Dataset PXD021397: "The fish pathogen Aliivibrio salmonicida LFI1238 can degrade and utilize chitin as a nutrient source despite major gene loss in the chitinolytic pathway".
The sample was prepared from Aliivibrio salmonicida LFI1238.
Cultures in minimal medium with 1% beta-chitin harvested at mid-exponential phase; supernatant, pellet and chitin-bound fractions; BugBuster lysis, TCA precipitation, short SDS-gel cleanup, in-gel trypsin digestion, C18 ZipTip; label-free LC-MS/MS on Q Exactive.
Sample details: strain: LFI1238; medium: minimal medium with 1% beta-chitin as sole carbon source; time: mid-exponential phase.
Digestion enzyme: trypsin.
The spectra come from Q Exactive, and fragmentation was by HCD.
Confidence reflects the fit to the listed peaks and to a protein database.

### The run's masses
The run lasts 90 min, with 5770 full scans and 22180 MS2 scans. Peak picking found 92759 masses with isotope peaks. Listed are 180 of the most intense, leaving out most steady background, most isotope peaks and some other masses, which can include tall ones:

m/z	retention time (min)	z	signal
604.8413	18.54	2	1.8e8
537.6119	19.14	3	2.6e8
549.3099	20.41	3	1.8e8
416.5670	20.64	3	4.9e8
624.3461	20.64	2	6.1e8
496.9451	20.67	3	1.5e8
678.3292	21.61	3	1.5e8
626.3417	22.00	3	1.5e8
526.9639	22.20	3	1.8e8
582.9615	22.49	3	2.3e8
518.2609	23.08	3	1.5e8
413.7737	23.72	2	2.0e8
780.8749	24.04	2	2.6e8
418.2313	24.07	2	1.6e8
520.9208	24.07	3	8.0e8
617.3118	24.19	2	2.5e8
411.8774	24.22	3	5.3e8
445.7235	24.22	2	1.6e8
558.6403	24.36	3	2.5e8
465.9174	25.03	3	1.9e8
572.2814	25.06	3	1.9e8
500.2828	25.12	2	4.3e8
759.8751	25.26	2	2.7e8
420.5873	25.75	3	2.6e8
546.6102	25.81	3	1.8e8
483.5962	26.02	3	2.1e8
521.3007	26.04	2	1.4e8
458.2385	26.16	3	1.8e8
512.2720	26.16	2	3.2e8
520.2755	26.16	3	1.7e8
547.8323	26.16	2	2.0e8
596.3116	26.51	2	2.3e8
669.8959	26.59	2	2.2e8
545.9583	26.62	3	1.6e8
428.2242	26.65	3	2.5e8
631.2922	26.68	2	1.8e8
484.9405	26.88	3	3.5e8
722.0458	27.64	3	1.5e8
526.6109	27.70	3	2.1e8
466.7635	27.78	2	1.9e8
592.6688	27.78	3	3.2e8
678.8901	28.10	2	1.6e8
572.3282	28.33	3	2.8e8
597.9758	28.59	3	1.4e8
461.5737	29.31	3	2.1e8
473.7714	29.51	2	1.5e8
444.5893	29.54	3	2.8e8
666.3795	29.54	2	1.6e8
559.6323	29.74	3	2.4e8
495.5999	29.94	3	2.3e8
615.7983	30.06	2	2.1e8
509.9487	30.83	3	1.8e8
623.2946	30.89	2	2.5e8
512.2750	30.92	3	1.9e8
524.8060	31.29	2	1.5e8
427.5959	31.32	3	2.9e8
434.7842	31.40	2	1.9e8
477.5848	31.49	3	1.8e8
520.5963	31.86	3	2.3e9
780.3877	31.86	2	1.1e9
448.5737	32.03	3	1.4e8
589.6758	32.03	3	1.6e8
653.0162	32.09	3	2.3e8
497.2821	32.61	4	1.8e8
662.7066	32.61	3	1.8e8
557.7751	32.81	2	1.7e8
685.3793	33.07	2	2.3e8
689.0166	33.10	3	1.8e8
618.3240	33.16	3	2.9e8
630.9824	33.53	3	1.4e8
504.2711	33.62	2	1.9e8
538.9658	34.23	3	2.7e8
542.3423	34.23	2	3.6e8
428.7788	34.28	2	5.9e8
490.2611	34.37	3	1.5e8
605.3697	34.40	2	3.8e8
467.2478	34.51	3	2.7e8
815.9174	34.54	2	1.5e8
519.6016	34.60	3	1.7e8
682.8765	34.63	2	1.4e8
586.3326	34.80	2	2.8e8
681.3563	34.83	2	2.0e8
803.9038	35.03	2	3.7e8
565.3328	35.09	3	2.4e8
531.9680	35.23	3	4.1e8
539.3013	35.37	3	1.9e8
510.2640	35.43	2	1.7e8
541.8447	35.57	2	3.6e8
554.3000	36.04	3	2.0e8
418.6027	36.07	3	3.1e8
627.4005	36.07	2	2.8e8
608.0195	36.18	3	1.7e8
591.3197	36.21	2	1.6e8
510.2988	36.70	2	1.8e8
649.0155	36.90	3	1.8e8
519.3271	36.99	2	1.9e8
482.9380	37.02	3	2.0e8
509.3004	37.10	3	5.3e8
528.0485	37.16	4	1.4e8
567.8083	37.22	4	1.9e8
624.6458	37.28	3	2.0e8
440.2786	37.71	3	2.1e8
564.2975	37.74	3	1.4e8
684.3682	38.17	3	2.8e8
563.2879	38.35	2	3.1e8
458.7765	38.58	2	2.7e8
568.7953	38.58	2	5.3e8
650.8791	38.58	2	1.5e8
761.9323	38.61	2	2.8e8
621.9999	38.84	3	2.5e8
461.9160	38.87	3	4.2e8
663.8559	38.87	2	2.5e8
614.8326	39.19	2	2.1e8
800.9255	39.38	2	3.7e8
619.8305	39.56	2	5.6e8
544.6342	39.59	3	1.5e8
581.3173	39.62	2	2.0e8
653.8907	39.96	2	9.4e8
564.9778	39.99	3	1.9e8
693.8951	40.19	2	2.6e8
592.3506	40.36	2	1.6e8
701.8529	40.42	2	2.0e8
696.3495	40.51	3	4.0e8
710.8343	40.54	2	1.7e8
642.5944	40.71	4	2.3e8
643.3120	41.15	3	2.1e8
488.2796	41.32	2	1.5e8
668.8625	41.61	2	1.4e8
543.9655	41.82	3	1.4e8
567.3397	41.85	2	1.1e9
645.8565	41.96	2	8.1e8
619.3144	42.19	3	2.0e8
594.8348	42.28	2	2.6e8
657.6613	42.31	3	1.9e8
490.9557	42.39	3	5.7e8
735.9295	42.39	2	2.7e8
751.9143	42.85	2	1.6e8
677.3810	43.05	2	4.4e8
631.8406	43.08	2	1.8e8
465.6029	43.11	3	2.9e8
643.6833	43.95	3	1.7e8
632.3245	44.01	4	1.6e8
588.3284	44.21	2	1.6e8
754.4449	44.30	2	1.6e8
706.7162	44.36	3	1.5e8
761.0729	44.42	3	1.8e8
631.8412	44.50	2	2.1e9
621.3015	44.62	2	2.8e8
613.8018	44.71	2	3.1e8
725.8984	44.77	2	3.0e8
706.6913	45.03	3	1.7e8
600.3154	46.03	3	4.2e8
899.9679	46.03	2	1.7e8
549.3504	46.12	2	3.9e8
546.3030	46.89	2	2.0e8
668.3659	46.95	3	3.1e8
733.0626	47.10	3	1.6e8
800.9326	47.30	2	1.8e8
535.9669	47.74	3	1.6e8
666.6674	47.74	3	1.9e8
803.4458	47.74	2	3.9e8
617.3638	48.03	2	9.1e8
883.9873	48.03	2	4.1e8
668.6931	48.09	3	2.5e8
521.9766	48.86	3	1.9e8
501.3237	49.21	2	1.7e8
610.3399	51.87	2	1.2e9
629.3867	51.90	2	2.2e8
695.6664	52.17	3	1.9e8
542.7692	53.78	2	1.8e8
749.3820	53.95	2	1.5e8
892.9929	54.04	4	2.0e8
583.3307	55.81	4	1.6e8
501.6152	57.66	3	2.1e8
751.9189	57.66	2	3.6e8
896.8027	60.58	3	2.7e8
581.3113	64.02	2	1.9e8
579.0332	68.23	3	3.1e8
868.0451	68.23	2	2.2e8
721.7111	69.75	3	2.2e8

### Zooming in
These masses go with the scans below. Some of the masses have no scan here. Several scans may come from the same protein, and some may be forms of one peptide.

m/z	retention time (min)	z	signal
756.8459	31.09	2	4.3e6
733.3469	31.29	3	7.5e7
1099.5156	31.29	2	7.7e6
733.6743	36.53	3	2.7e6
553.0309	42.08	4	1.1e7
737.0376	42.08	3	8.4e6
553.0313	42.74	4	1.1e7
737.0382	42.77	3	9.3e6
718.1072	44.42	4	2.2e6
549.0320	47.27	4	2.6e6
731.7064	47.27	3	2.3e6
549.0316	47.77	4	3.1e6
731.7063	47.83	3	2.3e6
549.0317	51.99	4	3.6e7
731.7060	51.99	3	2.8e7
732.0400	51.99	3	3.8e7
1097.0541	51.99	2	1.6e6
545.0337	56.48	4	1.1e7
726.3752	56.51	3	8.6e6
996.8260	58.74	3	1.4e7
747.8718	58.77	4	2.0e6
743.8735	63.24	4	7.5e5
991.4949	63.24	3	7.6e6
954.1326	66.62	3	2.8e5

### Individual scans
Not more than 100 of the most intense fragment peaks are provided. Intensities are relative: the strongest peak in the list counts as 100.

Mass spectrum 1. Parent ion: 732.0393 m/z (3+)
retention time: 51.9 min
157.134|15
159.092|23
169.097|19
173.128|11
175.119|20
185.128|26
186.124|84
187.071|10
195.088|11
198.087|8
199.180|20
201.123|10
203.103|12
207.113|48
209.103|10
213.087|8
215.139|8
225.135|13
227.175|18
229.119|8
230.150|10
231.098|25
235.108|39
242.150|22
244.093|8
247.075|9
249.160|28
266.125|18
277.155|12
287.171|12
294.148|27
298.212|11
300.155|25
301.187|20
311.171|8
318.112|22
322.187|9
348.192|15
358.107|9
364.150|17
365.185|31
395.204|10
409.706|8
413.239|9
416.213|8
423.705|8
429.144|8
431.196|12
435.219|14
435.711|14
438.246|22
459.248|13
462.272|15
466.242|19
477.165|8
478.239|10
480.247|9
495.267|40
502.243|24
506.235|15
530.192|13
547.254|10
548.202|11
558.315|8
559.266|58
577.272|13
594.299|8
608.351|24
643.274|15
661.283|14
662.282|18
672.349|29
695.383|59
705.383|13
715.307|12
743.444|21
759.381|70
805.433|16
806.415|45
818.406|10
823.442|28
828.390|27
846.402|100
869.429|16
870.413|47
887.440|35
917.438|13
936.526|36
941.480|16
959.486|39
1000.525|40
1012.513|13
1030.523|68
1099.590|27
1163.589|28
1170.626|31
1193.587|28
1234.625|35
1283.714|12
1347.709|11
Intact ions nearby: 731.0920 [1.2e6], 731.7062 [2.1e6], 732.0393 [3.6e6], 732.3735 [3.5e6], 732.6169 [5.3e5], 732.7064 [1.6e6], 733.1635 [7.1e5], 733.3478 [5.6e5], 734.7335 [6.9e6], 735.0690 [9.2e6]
Peak labels:
int(AL-CO)	157.134
b2-NH3	169.097
int(SL-CO)	173.128
int(AL)	185.128
b2	186.124
int(DA)	187.071
int(GH)	195.088
int(LI-CO)	199.180
int(SL)	201.123
int(TE-CO)	203.103
int(AY-CO)	207.113
int(HA)	209.103
int(TE-H2O)	213.087
int(LI)	227.175
y2-CH4SO	230.150
int(TE)	231.098
int(AY)	235.108
int(LQ)	242.150
int(MD)	247.075
int(YL-CO)	249.160
int(GHA)	266.125
int(YL)	277.155
b3	287.171
y2	294.148
int(ALI)	298.212
int(DAL)	300.155
y3-CH4SO	301.187
int(MDA)	318.112
int(IAY)	348.192
y3	365.185
int(SLGH)	395.204
int(DALI)	413.239
b4	416.213
b8(2+)	423.705
int(MDAL)	431.196
y8-H2O(2+)	435.219
y8-NH3(2+)	435.711
y4-CH4SO	438.246
int(TEMD)	477.165
b9(2+)	480.247
y5-CH4SO	495.267
y4	502.243
b5	547.254
y5	559.266
y6-CH4SO	608.351
b6	662.282
y6	672.349
y7-CH4SO	695.383
b7-H2O	715.307
y7	759.381
a8	818.406
y8-CH4SO	823.442
b8-H2O	828.390
b8	846.402
y8-H2O	869.429
y8-NH3	870.413
y8	887.440
y9-CH4SO	936.526
b9-H2O	941.480
b9	959.486
y9	1000.525
b10-H2O	1012.513
b10	1030.523
y10-CH4SO	1099.590
y10	1163.589
y11-CH4SO	1170.626
b11	1193.587
y11	1234.625
y12-CH4SO	1283.714
y12	1347.709
Candidate sequences:
#1 GKTEMDALIAYLQSLGHAM(+15.99)K as its M+1 isotope (confidence 99%)
Source protein: Mono-heme cytochrome c (fixO, B6ELT1)

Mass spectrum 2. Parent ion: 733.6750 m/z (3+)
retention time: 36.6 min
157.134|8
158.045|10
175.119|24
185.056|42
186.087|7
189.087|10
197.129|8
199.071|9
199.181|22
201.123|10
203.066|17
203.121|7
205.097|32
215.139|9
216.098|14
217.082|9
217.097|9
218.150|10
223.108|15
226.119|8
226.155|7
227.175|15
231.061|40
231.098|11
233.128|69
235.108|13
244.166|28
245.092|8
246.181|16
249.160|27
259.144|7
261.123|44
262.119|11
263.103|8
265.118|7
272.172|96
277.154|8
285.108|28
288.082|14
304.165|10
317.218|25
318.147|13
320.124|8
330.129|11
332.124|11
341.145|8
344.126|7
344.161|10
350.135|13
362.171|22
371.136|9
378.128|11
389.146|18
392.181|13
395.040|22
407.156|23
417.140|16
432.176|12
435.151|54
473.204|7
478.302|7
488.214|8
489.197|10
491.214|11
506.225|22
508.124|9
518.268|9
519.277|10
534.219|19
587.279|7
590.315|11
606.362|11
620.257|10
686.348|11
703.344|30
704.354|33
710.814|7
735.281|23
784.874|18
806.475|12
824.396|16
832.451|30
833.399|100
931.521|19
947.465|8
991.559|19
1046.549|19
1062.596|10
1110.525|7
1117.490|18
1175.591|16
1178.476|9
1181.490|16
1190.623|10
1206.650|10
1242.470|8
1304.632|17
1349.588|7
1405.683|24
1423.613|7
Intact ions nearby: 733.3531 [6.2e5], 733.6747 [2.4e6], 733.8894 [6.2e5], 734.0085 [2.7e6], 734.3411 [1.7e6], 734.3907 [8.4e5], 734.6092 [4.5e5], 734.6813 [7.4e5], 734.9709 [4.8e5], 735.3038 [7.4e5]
Peak labels:
a2	203.066
b2	231.061
y2	246.181
int(FGV)	304.165
y3	317.218
int(DFG)	320.124
int(PYT-H2O)	344.161
a3	350.135
int(PYT)	362.171
b3	378.128
a4	407.156
b4-H2O	417.140
b4	435.151
int(PYTE)	491.214
a5	506.225
y5	519.277
b5	534.219
y6	590.315
int(PYTEE)	620.257
y7-H2O	686.348
y13(2+)	703.344
y7	704.354
int(PYTEED)	735.281
y14(2+)	784.874
y15-H2O(2+)	824.396
y8	832.451
y15(2+)	833.399
y9	931.521
y10	1046.549
y11	1175.591
y12	1304.632
y13	1405.683
Candidate sequences:
#1 N(+0.98)DFGVPYTEEDVKNASDAVK (confidence 98%)
Source protein: Mono-heme cytochrome c (fixO, B6ELT1)

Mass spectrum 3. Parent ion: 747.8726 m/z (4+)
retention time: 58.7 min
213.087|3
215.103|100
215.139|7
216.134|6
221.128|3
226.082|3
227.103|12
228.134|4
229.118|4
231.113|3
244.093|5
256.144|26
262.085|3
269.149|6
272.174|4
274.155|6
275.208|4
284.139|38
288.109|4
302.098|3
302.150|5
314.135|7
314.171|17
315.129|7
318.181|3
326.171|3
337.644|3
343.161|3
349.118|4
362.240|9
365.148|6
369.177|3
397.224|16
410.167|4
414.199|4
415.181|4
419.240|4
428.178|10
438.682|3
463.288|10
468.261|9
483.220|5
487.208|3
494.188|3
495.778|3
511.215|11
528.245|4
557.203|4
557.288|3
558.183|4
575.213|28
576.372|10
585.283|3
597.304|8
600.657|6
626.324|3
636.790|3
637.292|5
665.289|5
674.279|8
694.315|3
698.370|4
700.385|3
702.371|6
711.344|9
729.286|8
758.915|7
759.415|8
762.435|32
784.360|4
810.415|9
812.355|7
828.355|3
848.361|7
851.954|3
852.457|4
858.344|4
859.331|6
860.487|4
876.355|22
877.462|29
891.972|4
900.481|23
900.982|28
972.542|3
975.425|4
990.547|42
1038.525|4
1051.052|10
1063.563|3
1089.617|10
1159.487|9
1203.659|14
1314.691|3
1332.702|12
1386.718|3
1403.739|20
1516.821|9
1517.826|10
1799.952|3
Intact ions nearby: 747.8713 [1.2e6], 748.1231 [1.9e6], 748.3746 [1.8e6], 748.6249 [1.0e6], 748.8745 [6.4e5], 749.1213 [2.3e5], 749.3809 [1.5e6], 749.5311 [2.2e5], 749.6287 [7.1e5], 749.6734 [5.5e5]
Peak labels:
b2	215.103
int(LT)	215.139
int(SK)	216.134
int(EN-H2O)	226.082
int(PE)	227.103
int(LD)	229.118
int(EN)	244.093
int(PW-CO)	256.144
int(NM(+15.99))	262.085
y2	275.208
int(PW)	284.139
int(DGE)	302.098
int(PGF)	302.150
int(PES)	314.135
b3	314.171
int(AEN)	315.129
int(VPE)	326.171
int(ENV)	343.161
int(SNM(+15.99))	349.118
y3	362.240
int(PWL)	397.224
int(AENV)	414.199
int(LDGE)	415.181
int(PESN)	428.178
y4	463.288
int(PWLA)	468.261
y9(2+)	495.778
int(PESNM(+15.99))	575.213
y5	576.372
int(PGFPW)	585.283
int(PWLAE)	597.304
y16(3+)	600.657
int(PGFPWL)	698.370
y13(2+)	702.371
int(PWLAEN)	711.344
y14(2+)	758.915
y14(2+) 13C	759.415
y7	762.435
y15(2+)	851.954
y15(2+) 13C	852.457
y8	877.462
y16-NH3(2+)	891.972
y16(2+)	900.481
y16(2+) 13C	900.982
y9-H2O	972.542
y9	990.547
y19(2+)	1051.052
y10	1089.617
y11	1203.659
y12-H2O	1314.691
y12	1332.702
y13-NH3	1386.718
y13	1403.739
y14	1516.821
y14 13C	1517.826
y16	1799.952
Candidate sequences:
#1 DVVPESNM(+15.99)PGFPWLAENVLDGELTSKK (confidence 99%)
Source protein: Mono-heme cytochrome c (fixO, B6ELT1)

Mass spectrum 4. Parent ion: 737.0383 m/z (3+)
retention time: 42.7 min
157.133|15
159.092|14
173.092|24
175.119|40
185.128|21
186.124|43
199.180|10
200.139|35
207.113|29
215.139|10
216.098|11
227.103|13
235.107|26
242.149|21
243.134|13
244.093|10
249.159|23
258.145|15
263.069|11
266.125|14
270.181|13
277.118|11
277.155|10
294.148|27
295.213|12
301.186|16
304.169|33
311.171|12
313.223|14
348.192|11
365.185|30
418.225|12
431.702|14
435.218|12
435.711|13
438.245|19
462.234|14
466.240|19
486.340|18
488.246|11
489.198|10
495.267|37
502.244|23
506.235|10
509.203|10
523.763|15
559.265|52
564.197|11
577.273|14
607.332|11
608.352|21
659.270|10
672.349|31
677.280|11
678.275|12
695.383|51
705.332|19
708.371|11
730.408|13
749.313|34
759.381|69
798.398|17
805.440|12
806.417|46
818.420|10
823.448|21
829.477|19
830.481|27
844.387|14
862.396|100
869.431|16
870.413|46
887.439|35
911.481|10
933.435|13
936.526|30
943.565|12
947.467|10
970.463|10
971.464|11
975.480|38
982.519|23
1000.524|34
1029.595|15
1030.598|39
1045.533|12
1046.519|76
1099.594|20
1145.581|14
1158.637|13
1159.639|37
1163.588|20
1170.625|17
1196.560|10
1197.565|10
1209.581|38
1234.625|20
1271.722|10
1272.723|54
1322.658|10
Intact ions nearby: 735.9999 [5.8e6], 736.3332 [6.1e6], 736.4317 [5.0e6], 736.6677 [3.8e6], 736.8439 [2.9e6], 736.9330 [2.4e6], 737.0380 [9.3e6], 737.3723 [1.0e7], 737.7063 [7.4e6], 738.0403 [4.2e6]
Peak labels:
int(AL-CO)	157.133
int(AL)	185.128
b2	186.124
int(AY-CO)	207.113
int(QS)	216.098
int(AY)	235.107
int(LQ)	242.149
int(YL-CO)	249.159
int(SLG)	258.145
int(M(+15.99)D)	263.069
int(GHA)	266.125
y2-NH3	277.118
int(YL)	277.155
y2	294.148
y3-CH4SO	301.186
int(IAY)	348.192
y3	365.185
b8(2+)	431.702
y8-H2O(2+)	435.218
y8-NH3(2+)	435.711
y4-CH4SO	438.245
b9(2+)	488.246
y5-CH4SO	495.267
y4	502.244
b10(2+)	523.763
y5	559.265
y6-CH4SO	608.352
y6	672.349
b6	678.275
y7-CH4SO	695.383
b7	749.313
y7	759.381
b8-CH4SO	798.398
b8-H2O	844.387
b8	862.396
y8-H2O	869.431
y8-NH3	870.413
y8	887.439
b9-CH4SO	911.481
y9-CH4SO	936.526
b9	975.480
y9-H2O	982.519
y9	1000.524
b10	1046.519
y10-CH4SO	1099.594
y10-H2O	1145.581
y10	1163.588
y11-CH4SO	1170.625
b11	1209.581
y11	1234.625
b12	1322.658
Candidate sequences:
#1 GKTEM(+15.99)DALIAYLQSLGHAM(+15.99)K (confidence 99%)
Source protein: Mono-heme cytochrome c (fixO, B6ELT1)
Looks chimeric with: AKLESLVEDLVVR (2+), giving y1 175.119, b2 200.139, b3 313.223, y4 486.340, y6 730.408, y7 829.477, y9 1029.595, y10 1158.637, y11 1271.722

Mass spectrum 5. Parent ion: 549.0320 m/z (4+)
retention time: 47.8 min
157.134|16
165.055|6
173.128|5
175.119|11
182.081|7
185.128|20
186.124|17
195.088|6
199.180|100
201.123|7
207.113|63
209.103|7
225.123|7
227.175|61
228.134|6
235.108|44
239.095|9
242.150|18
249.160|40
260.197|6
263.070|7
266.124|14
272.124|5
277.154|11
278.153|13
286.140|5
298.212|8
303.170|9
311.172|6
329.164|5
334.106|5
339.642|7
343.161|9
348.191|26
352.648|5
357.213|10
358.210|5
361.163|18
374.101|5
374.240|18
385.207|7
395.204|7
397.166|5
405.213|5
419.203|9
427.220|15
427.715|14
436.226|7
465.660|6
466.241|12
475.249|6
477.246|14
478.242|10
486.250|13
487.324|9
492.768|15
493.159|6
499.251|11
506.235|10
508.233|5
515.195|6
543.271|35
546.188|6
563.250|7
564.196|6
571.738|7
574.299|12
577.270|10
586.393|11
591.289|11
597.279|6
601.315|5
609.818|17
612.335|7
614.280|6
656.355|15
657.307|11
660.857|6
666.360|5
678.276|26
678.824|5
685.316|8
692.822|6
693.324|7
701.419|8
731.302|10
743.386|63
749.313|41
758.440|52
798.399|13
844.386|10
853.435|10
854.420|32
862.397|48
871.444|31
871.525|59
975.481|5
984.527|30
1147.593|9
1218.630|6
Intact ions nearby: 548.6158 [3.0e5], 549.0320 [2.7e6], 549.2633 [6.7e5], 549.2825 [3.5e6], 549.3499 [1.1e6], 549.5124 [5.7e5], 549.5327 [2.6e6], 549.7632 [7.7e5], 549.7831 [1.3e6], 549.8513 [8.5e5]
Against scan 4, this peptide measures about 15.99 Da lighter. The peaks in common include that scan's b2, b6, b7, b8 and b9. Moved by the same mass: that scan's y2 to 278.153, y4 to 486.250, y5 to 543.271, y6 to 656.355, y7 to 743.386.
Peak labels:
b2	186.124
int(GHA)	266.124
y2	278.153
int(ALI)	298.212
int(M(+15.99)DA)	334.106
b6(2+)	339.642
int(IAY)	348.191
int(SLGH)	395.204
int(GHAM)	397.166
int(YLQ)	405.213
y8-H2O(2+)	427.220
y8-NH3(2+)	427.715
y8(2+)	436.226
y4	486.250
y9(2+)	492.768
int(TEM(+15.99)D)	493.159
b5-CH4SO	499.251
y5	543.271
b5	563.250
y10(2+)	574.299
y11(2+)	609.818
b6-CH4SO	614.280
y6	656.355
y12(2+)	666.360
b6	678.276
b7-CH4SO	685.316
b7-H2O	731.302
y7	743.386
b7	749.313
b8-CH4SO	798.399
b8-H2O	844.386
y8-H2O	853.435
b8	862.397
y8	871.444
b9	975.481
y9	984.527
y10	1147.593
y11	1218.630
Candidate sequences:
#1 GKTEM(+15.99)DALIAYLQSLGHAMK (confidence 99%)
Source protein: Mono-heme cytochrome c (fixO, B6ELT1)
Looks chimeric with: LLIGDVINIK (2+), giving b2 227.175, y2 260.197, y3 374.240, y4 487.324, y5 586.393, y6 701.419, y7 758.440, y8 871.525

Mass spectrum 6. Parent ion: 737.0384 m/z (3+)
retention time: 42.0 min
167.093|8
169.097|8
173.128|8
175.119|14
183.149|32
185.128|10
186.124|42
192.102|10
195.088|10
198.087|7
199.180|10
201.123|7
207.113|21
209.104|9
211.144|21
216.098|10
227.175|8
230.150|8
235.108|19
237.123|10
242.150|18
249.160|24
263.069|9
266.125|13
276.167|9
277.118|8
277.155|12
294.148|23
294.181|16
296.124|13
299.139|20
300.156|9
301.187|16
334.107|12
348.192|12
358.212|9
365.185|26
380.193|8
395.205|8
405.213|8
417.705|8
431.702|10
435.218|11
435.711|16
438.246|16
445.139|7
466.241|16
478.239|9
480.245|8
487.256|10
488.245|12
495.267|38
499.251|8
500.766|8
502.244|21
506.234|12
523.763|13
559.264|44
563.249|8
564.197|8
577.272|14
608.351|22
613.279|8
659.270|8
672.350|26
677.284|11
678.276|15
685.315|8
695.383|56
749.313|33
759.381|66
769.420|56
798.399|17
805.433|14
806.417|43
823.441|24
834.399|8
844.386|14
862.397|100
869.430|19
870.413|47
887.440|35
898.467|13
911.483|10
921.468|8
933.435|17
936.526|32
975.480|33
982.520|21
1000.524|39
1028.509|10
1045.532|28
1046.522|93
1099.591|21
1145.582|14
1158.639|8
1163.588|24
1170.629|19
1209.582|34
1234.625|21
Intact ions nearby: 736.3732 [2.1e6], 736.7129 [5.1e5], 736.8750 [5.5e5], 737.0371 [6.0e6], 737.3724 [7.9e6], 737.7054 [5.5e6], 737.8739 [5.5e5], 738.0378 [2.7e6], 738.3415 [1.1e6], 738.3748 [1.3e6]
The same precursor as scan 4. The peaks in common include scan 4's y4, y5, y6, y7, y8, y9, y10 and y11.
Peak labels:
int(GH-CO)	167.093
b2-NH3	169.097
int(SL-CO)	173.128
int(AL)	185.128
b2	186.124
int(GH)	195.088
int(QS-H2O)	198.087
int(LI-CO)	199.180
int(SL)	201.123
int(AY-CO)	207.113
int(HA)	209.104
int(QS)	216.098
int(LI)	227.175
y2-CH4SO	230.150
int(AY)	235.108
int(LQ)	242.150
int(YL-CO)	249.160
int(M(+15.99)D)	263.069
int(GHA)	266.125
y2-NH3	277.118
int(YL)	277.155
y2	294.148
int(DAL)	300.156
y3-CH4SO	301.187
int(M(+15.99)DA)	334.107
int(IAY)	348.192
y3	365.185
y7(2+)	380.193
int(SLGH)	395.205
int(YLQ)	405.213
b8(2+)	431.702
y8-H2O(2+)	435.218
y8-NH3(2+)	435.711
y4-CH4SO	438.246
b9(2+)	488.245
y5-CH4SO	495.267
b5-CH4SO	499.251
y9(2+)	500.766
y4	502.244
b10(2+)	523.763
y5	559.264
b5	563.249
y6-CH4SO	608.351
y6	672.350
b6	678.276
b7-CH4SO	685.315
y7-CH4SO	695.383
b7	749.313
y7	759.381
b8-CH4SO	798.399
y8-CH4SO	823.441
a8	834.399
b8-H2O	844.386
b8	862.397
y8-H2O	869.430
y8-NH3	870.413
y8	887.440
b9-CH4SO	911.483
y9-CH4SO	936.526
b9	975.480
y9-H2O	982.520
y9	1000.524
b10-H2O	1028.509
b10	1046.522
y10-CH4SO	1099.591
y10-H2O	1145.582
y10	1163.588
y11-CH4SO	1170.629
b11	1209.582
y11	1234.625
Candidate sequences:
#1 GKTEM(+15.99)DALIAYLQSLGHAM(+15.99)K (confidence 99%)
Source protein: Mono-heme cytochrome c (fixO, B6ELT1)

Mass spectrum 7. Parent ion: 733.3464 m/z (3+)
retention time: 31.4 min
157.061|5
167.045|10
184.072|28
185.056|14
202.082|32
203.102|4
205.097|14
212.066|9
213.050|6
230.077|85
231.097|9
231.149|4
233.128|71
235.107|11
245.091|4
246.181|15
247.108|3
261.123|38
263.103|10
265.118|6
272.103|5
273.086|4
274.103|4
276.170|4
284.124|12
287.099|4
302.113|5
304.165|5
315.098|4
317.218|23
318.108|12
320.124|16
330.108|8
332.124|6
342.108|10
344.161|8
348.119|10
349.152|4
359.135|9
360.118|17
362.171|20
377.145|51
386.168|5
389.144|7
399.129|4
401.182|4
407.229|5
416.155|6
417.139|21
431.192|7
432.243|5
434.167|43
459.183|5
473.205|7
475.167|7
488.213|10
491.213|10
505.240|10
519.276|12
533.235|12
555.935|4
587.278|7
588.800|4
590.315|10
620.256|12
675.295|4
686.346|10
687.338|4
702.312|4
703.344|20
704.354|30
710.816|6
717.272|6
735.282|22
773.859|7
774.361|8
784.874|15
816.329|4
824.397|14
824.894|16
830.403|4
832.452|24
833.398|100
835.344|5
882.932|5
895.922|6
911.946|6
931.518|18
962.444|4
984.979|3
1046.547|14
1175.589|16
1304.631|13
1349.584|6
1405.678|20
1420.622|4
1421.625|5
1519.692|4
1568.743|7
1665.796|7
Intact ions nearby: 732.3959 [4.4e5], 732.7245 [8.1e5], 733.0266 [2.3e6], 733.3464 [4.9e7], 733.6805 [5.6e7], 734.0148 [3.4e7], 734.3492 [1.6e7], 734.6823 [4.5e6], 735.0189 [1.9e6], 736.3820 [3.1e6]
Against scan 2, the neutral mass is about 0.99 Da lighter. Recurring here: that scan's y9, y10, y11, y12, y13, y13(2+), y14(2+) and y15(2+). Moved by the same mass: scan 2's b2 to 230.077, b3 to 377.145, b4 to 434.167, b5 to 533.235.
Peak labels:
a2	202.082
int(TE-CO)	203.102
int(FG)	205.097
b2-H2O	212.066
b2-NH3	213.050
b2	230.077
int(TE)	231.097
int(PY-CO)	233.128
int(DF-CO)	235.107
y2	246.181
int(YT-H2O)	247.108
int(PY)	261.123
int(DF)	263.103
int(YT)	265.118
int(ASD)	274.103
int(FGV)	304.165
y3	317.218
int(DFG)	320.124
int(PYT-H2O)	344.161
a3	349.152
b3-H2O	359.135
b3-NH3	360.118
int(PYT)	362.171
b3	377.145
b4-H2O	416.155
b4-NH3	417.139
y4	432.243
b4	434.167
int(TEED)	475.167
int(PYTE)	491.213
a5	505.240
y5	519.276
b5	533.235
y6	590.315
int(PYTEE)	620.256
y7-H2O	686.346
y13(2+)	703.344
y7	704.354
int(PYTEED)	735.282
y14(2+)	784.874
y15-H2O(2+)	824.397
y15-NH3(2+)	824.894
y8	832.452
y15(2+)	833.398
y16(2+)	882.932
y9	931.518
y18(2+)	984.979
y10	1046.547
y11	1175.589
y12	1304.631
y13	1405.678
y14	1568.743
y15	1665.796
Candidate sequences:
#1 NDFGVPYTEEDVKNASDAVK (confidence 99%)
Source protein: Mono-heme cytochrome c (fixO, B6ELT1)

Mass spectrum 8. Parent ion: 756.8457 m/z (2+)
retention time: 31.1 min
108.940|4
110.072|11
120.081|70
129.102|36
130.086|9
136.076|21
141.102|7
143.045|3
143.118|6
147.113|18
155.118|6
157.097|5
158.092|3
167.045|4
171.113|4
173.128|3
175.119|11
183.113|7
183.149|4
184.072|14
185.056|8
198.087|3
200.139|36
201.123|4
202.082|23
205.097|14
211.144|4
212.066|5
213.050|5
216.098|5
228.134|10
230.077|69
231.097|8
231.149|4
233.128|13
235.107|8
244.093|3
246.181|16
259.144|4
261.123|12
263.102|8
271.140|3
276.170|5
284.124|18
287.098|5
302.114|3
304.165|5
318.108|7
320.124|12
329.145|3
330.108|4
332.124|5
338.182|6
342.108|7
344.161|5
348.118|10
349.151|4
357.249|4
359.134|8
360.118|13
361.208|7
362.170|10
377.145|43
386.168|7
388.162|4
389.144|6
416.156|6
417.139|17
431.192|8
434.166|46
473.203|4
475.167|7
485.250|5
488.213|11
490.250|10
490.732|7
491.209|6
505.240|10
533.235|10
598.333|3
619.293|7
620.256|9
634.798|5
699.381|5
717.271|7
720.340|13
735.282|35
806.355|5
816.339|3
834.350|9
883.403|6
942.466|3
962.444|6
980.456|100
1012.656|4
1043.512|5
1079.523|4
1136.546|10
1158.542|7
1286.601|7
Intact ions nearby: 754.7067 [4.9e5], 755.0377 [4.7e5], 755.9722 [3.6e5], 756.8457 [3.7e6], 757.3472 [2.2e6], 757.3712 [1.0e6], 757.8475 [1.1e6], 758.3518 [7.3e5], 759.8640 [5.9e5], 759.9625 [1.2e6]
Against scan 7, the neutral mass is about 685.34 Da lighter. Shared peaks include that scan's b2, b3, b4, b5 and y2. Shifted by that mass: scan 7's y8 to 147.113 (y1 here), y10 to 361.208 (y3 here), y11 to 490.250 (y4 here), y12 to 619.293 (y5 here), y13 to 720.340 (y6 here).
Peak labels:
imm(F)	120.081
y1-H2O	129.102
y1-NH3	130.086
imm(Y)	136.076
y1	147.113
int(GV)	157.097
a2	202.082
int(FG)	205.097
b2-H2O	212.066
b2-NH3	213.050
b2	230.077
int(TE)	231.097
int(PY-CO)	233.128
int(DF-CO)	235.107
y2	246.181
int(PY)	261.123
int(DF)	263.102
int(FGV)	304.165
int(DFG)	320.124
int(PYT-H2O)	344.161
a3	349.151
b3-H2O	359.134
b3-NH3	360.118
y3	361.208
int(PYT)	362.170
b3	377.145
b4-H2O	416.156
b4-NH3	417.139
b4	434.166
int(TEED)	475.167
y4	490.250
y8(2+)	490.732
a5	505.240
b5	533.235
y5	619.293
int(PYTEE)	620.256
y6	720.340
int(PYTEED)	735.282
y7	883.403
y8-H2O	962.444
y8	980.456
y9	1079.523
y10	1136.546
Candidate sequences:
#1 NDFGVPYTEEDVK (confidence 99%)
Source protein: Mono-heme cytochrome c (fixO, B6ELT1)
Looks chimeric with: NIQDTNETLFYR (2+), giving y1 175.119, b2 228.134, y2 338.182, y3 485.250, y4 598.333, y5 699.381, y7 942.466, y8 1043.512, y9 1158.542, y10 1286.601

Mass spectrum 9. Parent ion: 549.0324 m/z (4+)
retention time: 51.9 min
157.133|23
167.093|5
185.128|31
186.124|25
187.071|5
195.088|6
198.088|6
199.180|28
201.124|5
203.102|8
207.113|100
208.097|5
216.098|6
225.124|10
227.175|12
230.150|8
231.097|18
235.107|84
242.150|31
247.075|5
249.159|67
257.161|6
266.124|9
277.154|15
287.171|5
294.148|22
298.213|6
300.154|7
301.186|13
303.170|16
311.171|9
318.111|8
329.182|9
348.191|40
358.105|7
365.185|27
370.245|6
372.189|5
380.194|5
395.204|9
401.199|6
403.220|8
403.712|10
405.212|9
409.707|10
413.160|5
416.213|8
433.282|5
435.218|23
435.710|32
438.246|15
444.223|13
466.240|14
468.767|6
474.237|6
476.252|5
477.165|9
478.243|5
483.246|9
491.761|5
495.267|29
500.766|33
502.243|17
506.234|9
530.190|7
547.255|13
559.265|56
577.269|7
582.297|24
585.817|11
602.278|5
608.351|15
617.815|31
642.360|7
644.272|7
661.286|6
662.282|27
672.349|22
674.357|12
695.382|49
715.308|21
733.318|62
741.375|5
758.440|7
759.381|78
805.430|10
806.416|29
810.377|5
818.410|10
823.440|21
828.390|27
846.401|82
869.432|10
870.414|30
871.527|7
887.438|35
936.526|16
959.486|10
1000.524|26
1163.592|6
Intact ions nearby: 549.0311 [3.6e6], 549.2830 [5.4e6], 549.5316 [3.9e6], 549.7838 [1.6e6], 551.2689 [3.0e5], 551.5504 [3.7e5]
Relative to scan 4, the neutral mass is about 15.99 Da lighter. The peaks in common include that scan's y3, y4, y5, y6, y7, y8, y9 and y10. Moved by the same mass: scan 4's b6 to 662.282, b7 to 733.318, b8 to 846.401, b9 to 959.486.
Peak labels:
int(AL-CO)	157.133
int(GH-CO)	167.093
int(AL)	185.128
b2	186.124
int(DA)	187.071
int(GH)	195.088
int(QS-H2O)	198.088
int(LI-CO)	199.180
int(SL)	201.124
int(TE-CO)	203.102
int(AY-CO)	207.113
int(QS)	216.098
int(LI)	227.175
y2-CH4SO	230.150
int(TE)	231.097
int(AY)	235.107
int(LQ)	242.150
int(MD)	247.075
int(YL-CO)	249.159
int(GHA)	266.124
int(YL)	277.154
b3	287.171
y2	294.148
int(ALI)	298.213
int(DAL)	300.154
y3-CH4SO	301.186
int(LQS-H2O)	311.171
int(MDA)	318.111
int(LQS)	329.182
int(IAY)	348.191
y3	365.185
y7(2+)	380.194
int(SLGH)	395.204
int(YLQ)	405.212
int(GHAM(+15.99))	413.160
b4	416.213
y8-H2O(2+)	435.218
y8-NH3(2+)	435.710
y4-CH4SO	438.246
y8(2+)	444.223
y9-CH4SO(2+)	468.767
int(AYLQ)	476.252
int(TEMD)	477.165
y9-H2O(2+)	491.761
y5-CH4SO	495.267
y9(2+)	500.766
y4	502.243
b5	547.255
y5	559.265
y10(2+)	582.297
y11-CH4SO(2+)	585.817
y6-CH4SO	608.351
y11(2+)	617.815
y12-CH4SO(2+)	642.360
b6-H2O	644.272
b6	662.282
y6	672.349
y12(2+)	674.357
y7-CH4SO	695.382
b7-H2O	715.308
b7	733.318
y7-H2O	741.375
y7	759.381
a8	818.410
y8-CH4SO	823.440
b8-H2O	828.390
b8	846.401
y8-H2O	869.432
y8-NH3	870.414
y8	887.438
y9-CH4SO	936.526
b9	959.486
y9	1000.524
y10	1163.592
Candidate sequences:
#1 GKTEMDALIAYLQSLGHAM(+15.99)K (confidence 99%)
Source protein: Mono-heme cytochrome c (fixO, B6ELT1)

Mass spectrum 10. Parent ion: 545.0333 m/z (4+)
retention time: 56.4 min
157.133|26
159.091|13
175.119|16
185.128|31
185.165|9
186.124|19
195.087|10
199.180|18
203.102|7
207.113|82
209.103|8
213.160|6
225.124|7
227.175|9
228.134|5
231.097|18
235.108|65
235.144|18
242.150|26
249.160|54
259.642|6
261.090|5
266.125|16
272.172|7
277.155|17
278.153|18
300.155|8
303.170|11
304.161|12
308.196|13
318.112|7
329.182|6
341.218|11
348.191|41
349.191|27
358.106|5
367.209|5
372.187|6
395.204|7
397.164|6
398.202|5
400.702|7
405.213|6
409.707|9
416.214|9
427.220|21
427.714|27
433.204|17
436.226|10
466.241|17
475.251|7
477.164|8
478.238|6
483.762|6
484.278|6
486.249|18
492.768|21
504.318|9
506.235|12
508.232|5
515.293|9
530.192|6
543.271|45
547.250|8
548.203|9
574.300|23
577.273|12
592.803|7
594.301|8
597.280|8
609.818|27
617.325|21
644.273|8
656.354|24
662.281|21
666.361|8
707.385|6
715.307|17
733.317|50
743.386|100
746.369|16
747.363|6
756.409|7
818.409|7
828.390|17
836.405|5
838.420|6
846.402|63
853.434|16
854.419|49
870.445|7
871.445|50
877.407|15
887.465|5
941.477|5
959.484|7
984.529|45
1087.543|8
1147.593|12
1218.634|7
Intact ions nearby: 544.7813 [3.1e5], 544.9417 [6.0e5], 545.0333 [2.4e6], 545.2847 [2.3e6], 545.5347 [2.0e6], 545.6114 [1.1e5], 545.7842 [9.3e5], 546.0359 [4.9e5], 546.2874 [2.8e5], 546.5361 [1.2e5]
Compared with scan 5, the neutral mass is about 15.99 Da lighter. Recurring here: scan 5's y8(2+), y9, y9(2+), y10, y10(2+), y11, y11(2+) and y12(2+). Moved by the same mass: scan 5's b5 to 547.250, b6 to 662.281, b7 to 733.317, b8 to 846.402, b9 to 959.484.
Peak labels:
int(AL-CO)	157.133
int(AL)	185.128
b2	186.124
int(GH)	195.087
int(LI-CO)	199.180
int(TE-CO)	203.102
int(AY-CO)	207.113
int(HA)	209.103
int(LI)	227.175
int(TE)	231.097
int(AY)	235.108
int(LQ)	242.150
int(YL-CO)	249.160
int(EM)	261.090
int(GHA)	266.125
int(YL)	277.155
y2	278.153
int(DAL)	300.155
int(MDA)	318.112
int(LQS)	329.182
int(IAY)	348.191
y3	349.191
int(SLGH)	395.204
int(GHAM)	397.164
b4-H2O	398.202
int(YLQ)	405.213
b4	416.214
y8-H2O(2+)	427.220
y8-NH3(2+)	427.714
y8(2+)	436.226
int(TEMD)	477.164
y9-H2O(2+)	483.762
y4	486.249
y9(2+)	492.768
y5	543.271
b5	547.250
y10(2+)	574.300
y11(2+)	609.818
b6-H2O	644.273
y6	656.354
b6	662.281
y12(2+)	666.361
b7-H2O	715.307
b7	733.317
y7	743.386
a8	818.409
b8-H2O	828.390
b8	846.402
y8-H2O	853.434
y8-NH3	854.419
y8	871.445
b9-H2O	941.477
b9	959.484
y9	984.529
y10	1147.593
y11	1218.634
Candidate sequences:
#1 GKTEMDALIAYLQSLGHAMK (confidence 99%)
Source protein: Mono-heme cytochrome c (fixO, B6ELT1)
Looks chimeric with: YVWPPIMEAIEER (3+), giving y1 175.119, y2 304.161, y3 433.204, y5 617.325, y6 746.369, b6 756.409, y7 877.407, y9 1087.543

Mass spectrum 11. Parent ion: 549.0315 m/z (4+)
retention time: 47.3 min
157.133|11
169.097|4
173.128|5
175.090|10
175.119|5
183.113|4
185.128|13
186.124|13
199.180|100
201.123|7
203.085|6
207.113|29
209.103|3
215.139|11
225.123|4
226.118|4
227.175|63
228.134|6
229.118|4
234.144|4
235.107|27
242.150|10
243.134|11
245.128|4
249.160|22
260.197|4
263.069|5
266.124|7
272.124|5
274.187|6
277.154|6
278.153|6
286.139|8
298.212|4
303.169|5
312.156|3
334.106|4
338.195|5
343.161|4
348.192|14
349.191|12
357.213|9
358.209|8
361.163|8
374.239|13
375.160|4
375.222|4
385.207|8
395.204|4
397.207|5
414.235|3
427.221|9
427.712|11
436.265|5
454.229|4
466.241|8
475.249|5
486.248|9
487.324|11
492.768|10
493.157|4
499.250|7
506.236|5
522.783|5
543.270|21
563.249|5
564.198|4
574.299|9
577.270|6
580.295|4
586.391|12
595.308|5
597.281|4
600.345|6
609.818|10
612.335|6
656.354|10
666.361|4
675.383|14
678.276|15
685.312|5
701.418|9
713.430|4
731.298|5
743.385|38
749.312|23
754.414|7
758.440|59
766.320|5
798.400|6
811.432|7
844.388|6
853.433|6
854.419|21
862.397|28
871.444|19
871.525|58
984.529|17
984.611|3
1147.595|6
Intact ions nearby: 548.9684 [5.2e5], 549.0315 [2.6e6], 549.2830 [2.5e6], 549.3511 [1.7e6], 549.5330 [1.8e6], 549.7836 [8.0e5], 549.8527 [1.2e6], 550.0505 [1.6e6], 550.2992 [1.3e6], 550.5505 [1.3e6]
Same precursor as scan 5 and at about the same time. The peaks in common include that scan's y7, y8, y9, y9(2+), y10, y10(2+), y11(2+) and y12(2+).
Peak labels:
b2-NH3	169.097
b2	186.124
int(GHA)	266.124
y2	278.153
int(ALI)	298.212
int(M(+15.99)DA)	334.106
int(IAY)	348.192
y3	349.191
b7(2+)	375.160
int(SLGH)	395.204
y8-H2O(2+)	427.221
y8-NH3(2+)	427.712
y4	486.248
y9(2+)	492.768
int(TEM(+15.99)D)	493.157
b5-CH4SO	499.250
y5	543.270
b5	563.249
y10(2+)	574.299
y11(2+)	609.818
y6	656.354
y12(2+)	666.361
b6	678.276
b7-CH4SO	685.312
b7-H2O	731.298
y7	743.385
b7	749.312
b8-CH4SO	798.400
b8-H2O	844.388
y8-H2O	853.433
b8	862.397
y8	871.444
y9	984.529
y10	1147.595
Candidate sequences:
#1 GKTEM(+15.99)DALIAYLQSLGHAMK (confidence 99%)
Source protein: Mono-heme cytochrome c (fixO, B6ELT1)
Looks chimeric with: LLIGDVINIK (2+), giving b2 227.175, y2 260.197, y3 374.239, y4 487.324, y5 586.391, y6 701.418, y7 758.440, y8 871.525, y9 984.611

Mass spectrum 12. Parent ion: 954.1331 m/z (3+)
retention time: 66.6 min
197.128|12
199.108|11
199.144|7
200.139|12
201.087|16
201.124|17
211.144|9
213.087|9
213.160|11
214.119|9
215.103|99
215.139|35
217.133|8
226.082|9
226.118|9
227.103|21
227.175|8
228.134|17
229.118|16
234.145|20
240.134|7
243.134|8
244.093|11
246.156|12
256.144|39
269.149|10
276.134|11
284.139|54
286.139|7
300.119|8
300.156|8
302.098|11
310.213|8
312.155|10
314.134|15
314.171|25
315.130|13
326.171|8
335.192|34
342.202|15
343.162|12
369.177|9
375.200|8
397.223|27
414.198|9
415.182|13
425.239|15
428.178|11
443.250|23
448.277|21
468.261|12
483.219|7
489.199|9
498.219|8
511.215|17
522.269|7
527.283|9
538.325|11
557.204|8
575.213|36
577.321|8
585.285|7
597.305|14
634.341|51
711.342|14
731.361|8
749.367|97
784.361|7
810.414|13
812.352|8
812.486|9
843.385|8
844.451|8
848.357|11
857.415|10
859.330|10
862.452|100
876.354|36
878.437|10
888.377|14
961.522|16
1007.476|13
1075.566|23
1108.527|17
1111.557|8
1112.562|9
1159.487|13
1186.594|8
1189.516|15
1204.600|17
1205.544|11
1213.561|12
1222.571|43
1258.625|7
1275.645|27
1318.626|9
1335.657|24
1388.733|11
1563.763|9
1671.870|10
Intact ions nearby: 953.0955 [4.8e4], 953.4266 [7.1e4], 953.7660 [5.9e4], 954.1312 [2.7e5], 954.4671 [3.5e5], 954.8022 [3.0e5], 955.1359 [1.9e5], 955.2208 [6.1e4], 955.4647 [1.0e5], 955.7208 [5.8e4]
Relative to scan 3, the neutral mass is about 128.08 Da lighter. Recurring here: that scan's b2 and b3. Moved by the same mass: that scan's y5 to 448.277 (y4 here), y7 to 634.341 (y6 here), y8 to 749.367 (y7 here), y9 to 862.452 (y8 here), y10 to 961.522 (y9 here).
Peak labels:
b2	215.103
y2	234.145
int(LDG)	286.139
int(GEL)	300.156
int(DGE)	302.098
int(PES)	314.134
b3	314.171
int(AEN)	315.130
int(VPE)	326.171
y3	335.192
int(ENV)	343.162
int(PWL)	397.223
int(AENV)	414.198
int(LDGE)	415.182
int(VVPE)	425.239
int(PESN)	428.178
y4	448.277
int(PWLA)	468.261
int(PESNM(+15.99))	575.213
y5	577.321
int(PGFPW)	585.285
int(PWLAE)	597.305
y6	634.341
int(PWLAEN)	711.342
y7-H2O	731.361
y7	749.367
y8	862.452
b8	888.377
y9	961.522
y10	1075.566
y11-H2O	1186.594
b11	1189.516
y11	1204.600
b12-CH4SO	1222.571
y12-NH3	1258.625
y12	1275.645
y13	1388.733
y15	1671.870
Candidate sequences:
#1 DVVPESNM(+15.99)PGFPWLAENVLDGELTSK (confidence 99%)
Source protein: Mono-heme cytochrome c (fixO, B6ELT1)

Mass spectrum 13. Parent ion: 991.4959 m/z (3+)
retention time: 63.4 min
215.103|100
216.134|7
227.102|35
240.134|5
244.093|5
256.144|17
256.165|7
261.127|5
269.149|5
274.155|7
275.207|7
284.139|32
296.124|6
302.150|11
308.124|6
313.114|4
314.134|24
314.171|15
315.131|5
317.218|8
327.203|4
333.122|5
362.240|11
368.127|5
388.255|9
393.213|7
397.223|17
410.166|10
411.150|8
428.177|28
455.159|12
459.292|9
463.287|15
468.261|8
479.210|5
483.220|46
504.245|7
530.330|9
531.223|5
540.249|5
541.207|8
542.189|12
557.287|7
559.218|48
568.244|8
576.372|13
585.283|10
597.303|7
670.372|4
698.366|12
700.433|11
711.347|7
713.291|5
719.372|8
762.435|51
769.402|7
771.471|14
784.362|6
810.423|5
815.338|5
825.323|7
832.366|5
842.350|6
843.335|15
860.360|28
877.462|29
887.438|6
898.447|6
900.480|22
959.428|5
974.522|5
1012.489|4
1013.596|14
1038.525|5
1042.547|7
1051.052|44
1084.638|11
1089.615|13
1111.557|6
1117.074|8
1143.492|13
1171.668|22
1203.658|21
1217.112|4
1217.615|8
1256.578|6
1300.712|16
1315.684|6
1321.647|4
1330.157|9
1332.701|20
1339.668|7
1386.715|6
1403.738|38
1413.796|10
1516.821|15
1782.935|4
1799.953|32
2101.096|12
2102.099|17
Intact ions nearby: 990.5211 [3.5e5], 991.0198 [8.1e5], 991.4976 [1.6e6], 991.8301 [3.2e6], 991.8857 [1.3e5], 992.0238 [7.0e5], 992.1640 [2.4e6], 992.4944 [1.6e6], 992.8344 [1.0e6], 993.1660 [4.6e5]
Relative to scan 3, this peptide measures about 16.00 Da lighter. Recurring here: scan 3's y10, y11, y12, y13, y14, y16, y16(2+) and y19(2+).
Peak labels:
b2	215.103
y2	275.207
int(PES-H2O)	296.124
int(PGF)	302.150
int(PES)	314.134
b3	314.171
int(AEN)	315.131
int(NVL)	327.203
int(SNM)	333.122
y3	362.240
b4-H2O	393.213
int(PWL)	397.223
int(PESN)	428.177
y4	463.287
int(PWLA)	468.261
int(PESNM)	559.218
y5	576.372
int(PGFPW)	585.283
int(PWLAE)	597.303
int(PGFPWL)	698.366
int(PWLAEN)	711.347
y7	762.435
y8	877.462
y16(2+)	900.480
y19-NH3(2+)	1042.547
y19(2+)	1051.052
y10	1089.615
y11	1203.658
y22(2+)	1217.112
y22(2+) 13C	1217.615
y12-NH3	1315.684
y24-NH3(2+)	1321.647
y24(2+)	1330.157
y12	1332.701
y13-NH3	1386.715
y13	1403.738
y14	1516.821
y16-NH3	1782.935
y16	1799.953
y19	2101.096
y19 13C	2102.099
Candidate sequences:
#1 DVVPESNMPGFPWLAENVLDGELTSKK (confidence 99%)
Source protein: Mono-heme cytochrome c (fixO, B6ELT1)

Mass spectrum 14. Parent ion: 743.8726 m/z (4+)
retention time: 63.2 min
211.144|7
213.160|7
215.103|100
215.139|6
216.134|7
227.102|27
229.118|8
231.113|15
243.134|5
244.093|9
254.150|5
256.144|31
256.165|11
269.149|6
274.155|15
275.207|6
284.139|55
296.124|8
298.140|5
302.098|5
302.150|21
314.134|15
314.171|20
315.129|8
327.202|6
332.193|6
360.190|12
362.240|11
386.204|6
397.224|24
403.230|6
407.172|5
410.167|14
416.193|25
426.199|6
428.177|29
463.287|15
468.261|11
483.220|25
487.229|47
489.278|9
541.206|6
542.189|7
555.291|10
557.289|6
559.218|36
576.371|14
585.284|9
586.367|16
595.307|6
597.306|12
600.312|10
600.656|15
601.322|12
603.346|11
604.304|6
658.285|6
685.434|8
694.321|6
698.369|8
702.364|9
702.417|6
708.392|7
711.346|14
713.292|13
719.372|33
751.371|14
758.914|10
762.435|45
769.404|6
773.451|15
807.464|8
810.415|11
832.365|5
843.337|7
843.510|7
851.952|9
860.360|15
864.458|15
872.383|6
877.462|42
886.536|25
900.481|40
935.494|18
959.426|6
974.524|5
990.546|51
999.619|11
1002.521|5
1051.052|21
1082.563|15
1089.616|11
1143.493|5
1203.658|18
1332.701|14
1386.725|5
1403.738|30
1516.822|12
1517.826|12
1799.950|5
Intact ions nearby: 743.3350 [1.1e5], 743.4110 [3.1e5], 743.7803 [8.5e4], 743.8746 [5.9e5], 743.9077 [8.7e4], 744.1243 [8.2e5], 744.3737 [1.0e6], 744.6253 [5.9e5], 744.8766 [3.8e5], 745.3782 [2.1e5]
Same neutral mass as scan 13, at another charge and at about the same time. Shared peaks include that scan's y10, y11, y12, y13, y14, y16, y16(2+) and y19(2+).
Peak labels:
b2	215.103
y2	275.207
int(PES-H2O)	296.124
int(DGE)	302.098
int(PGF)	302.150
int(PES)	314.134
b3	314.171
int(AEN)	315.129
int(NVL)	327.202
y3	362.240
int(PWL)	397.224
int(PESN)	428.177
y4	463.287
int(PWLA)	468.261
int(PESNM)	559.218
y5	576.371
int(PGFPW)	585.284
int(PWLAE)	597.306
y16(3+)	600.656
int(PGFPWL)	698.369
int(PWLAEN)	711.346
y14(2+)	758.914
y7	762.435
y15(2+)	851.952
b8	872.383
y8	877.462
y16(2+)	900.481
y9	990.546
y18(2+)	1002.521
y19(2+)	1051.052
y10	1089.616
y11	1203.658
y12	1332.701
y13	1403.738
y14	1516.822
y14 13C	1517.826
y16	1799.950
Candidate sequences:
#1 DVVPESNMPGFPWLAENVLDGELTSKK (confidence 99%)
Source protein: Mono-heme cytochrome c (fixO, B6ELT1)

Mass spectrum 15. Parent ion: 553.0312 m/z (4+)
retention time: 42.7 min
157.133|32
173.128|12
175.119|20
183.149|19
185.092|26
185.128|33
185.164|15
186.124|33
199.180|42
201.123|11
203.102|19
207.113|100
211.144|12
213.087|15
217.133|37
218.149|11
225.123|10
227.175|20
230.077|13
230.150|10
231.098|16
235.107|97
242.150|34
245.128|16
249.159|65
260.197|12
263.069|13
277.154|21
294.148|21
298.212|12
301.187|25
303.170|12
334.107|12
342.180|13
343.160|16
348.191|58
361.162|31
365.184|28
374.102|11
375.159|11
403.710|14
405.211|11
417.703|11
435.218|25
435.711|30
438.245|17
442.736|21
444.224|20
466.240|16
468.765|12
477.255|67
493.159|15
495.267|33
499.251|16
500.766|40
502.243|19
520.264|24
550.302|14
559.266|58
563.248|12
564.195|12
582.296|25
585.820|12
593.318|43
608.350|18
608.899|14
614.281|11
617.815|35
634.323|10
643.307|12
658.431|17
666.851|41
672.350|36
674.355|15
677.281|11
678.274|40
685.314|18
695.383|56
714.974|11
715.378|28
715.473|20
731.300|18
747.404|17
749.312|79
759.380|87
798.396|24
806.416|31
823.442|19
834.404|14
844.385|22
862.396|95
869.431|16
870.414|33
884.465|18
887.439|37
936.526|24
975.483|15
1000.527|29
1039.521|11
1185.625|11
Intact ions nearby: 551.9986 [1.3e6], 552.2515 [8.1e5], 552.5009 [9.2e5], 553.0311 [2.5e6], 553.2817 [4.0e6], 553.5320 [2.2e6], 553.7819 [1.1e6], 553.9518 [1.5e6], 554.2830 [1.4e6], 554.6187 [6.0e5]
The same neutral mass as scan 6, in a different charge state. The peaks in common include scan 6's y3, y4, y5, y6, y7, y8, y9 and y9(2+).
Peak labels:
b2	186.124
y2-CH4SO	230.150
y2	294.148
int(ALI)	298.212
y3-CH4SO	301.187
int(M(+15.99)DA)	334.107
int(IAY)	348.191
y3	365.184
b7(2+)	375.159
int(YLQ)	405.211
y8-H2O(2+)	435.218
y8-NH3(2+)	435.711
y4-CH4SO	438.245
y8(2+)	444.224
y9-CH4SO(2+)	468.765
int(TEM(+15.99)D)	493.159
y5-CH4SO	495.267
b5-CH4SO	499.251
y9(2+)	500.766
y4	502.243
y10-CH4SO(2+)	550.302
y5	559.266
b5	563.248
y10(2+)	582.296
y11-CH4SO(2+)	585.820
y6-CH4SO	608.350
b6-CH4SO	614.281
y11(2+)	617.815
y6	672.350
y12(2+)	674.355
b6	678.274
b7-CH4SO	685.314
y7-CH4SO	695.383
b7-H2O	731.300
b7	749.312
y7	759.380
b8-CH4SO	798.396
y8-CH4SO	823.442
a8	834.404
b8-H2O	844.385
b8	862.396
y8-H2O	869.431
y8-NH3	870.414
y8	887.439
y9-CH4SO	936.526
b9	975.483
y9	1000.527
Candidate sequences:
#1 GKTEM(+15.99)DALIAYLQSLGHAM(+15.99)K (confidence 99%)
Source protein: Mono-heme cytochrome c (fixO, B6ELT1)
Looks chimeric with: ETPFSTLHLENMLK (3+), giving b2 231.098, y2 260.197, y5 634.323, y6 747.404, y7 884.465, y10 1185.625

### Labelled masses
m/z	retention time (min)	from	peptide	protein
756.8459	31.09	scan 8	NDFGVPYTEEDVK	fixO
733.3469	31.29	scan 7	NDFGVPYTEEDVKNASDAVK	fixO
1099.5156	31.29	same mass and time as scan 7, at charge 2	NDFGVPYTEEDVKNASDAVK	fixO
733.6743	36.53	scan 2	N(+0.98)DFGVPYTEEDVKNASDAVK	fixO
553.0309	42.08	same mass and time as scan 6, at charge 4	GKTEM(+15.99)DALIAYLQSLGHAM(+15.99)K	fixO
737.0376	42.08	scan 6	GKTEM(+15.99)DALIAYLQSLGHAM(+15.99)K	fixO
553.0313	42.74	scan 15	GKTEM(+15.99)DALIAYLQSLGHAM(+15.99)K	fixO
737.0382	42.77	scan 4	GKTEM(+15.99)DALIAYLQSLGHAM(+15.99)K	fixO
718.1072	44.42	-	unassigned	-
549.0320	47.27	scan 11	GKTEM(+15.99)DALIAYLQSLGHAMK	fixO
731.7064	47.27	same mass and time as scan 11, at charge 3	GKTEM(+15.99)DALIAYLQSLGHAMK	fixO
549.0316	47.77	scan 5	GKTEM(+15.99)DALIAYLQSLGHAMK	fixO
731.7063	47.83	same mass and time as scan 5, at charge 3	GKTEM(+15.99)DALIAYLQSLGHAMK	fixO
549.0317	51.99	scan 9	GKTEMDALIAYLQSLGHAM(+15.99)K	fixO
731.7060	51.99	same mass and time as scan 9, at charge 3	GKTEMDALIAYLQSLGHAM(+15.99)K	fixO
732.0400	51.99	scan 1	GKTEMDALIAYLQSLGHAM(+15.99)K as its M+1 isotope	fixO
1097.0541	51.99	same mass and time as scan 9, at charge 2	GKTEMDALIAYLQSLGHAM(+15.99)K	fixO
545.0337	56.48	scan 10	GKTEMDALIAYLQSLGHAMK	fixO
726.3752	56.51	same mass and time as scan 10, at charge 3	GKTEMDALIAYLQSLGHAMK	fixO
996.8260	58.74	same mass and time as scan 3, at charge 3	DVVPESNM(+15.99)PGFPWLAENVLDGELTSKK	fixO
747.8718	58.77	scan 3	DVVPESNM(+15.99)PGFPWLAENVLDGELTSKK	fixO
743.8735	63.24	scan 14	DVVPESNMPGFPWLAENVLDGELTSKK	fixO
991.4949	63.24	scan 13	DVVPESNMPGFPWLAENVLDGELTSKK	fixO
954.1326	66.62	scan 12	DVVPESNM(+15.99)PGFPWLAENVLDGELTSK	fixO

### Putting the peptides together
- Scans 1, 2, 3, 4, 5, 6, 7, 8, 9, 10, 11, 12, 13, 14 and 15: 5 peptides of Mono-heme cytochrome c (fixO, B6ELT1). These scans cover residues 132-158 and 164-203 of its 203 residues.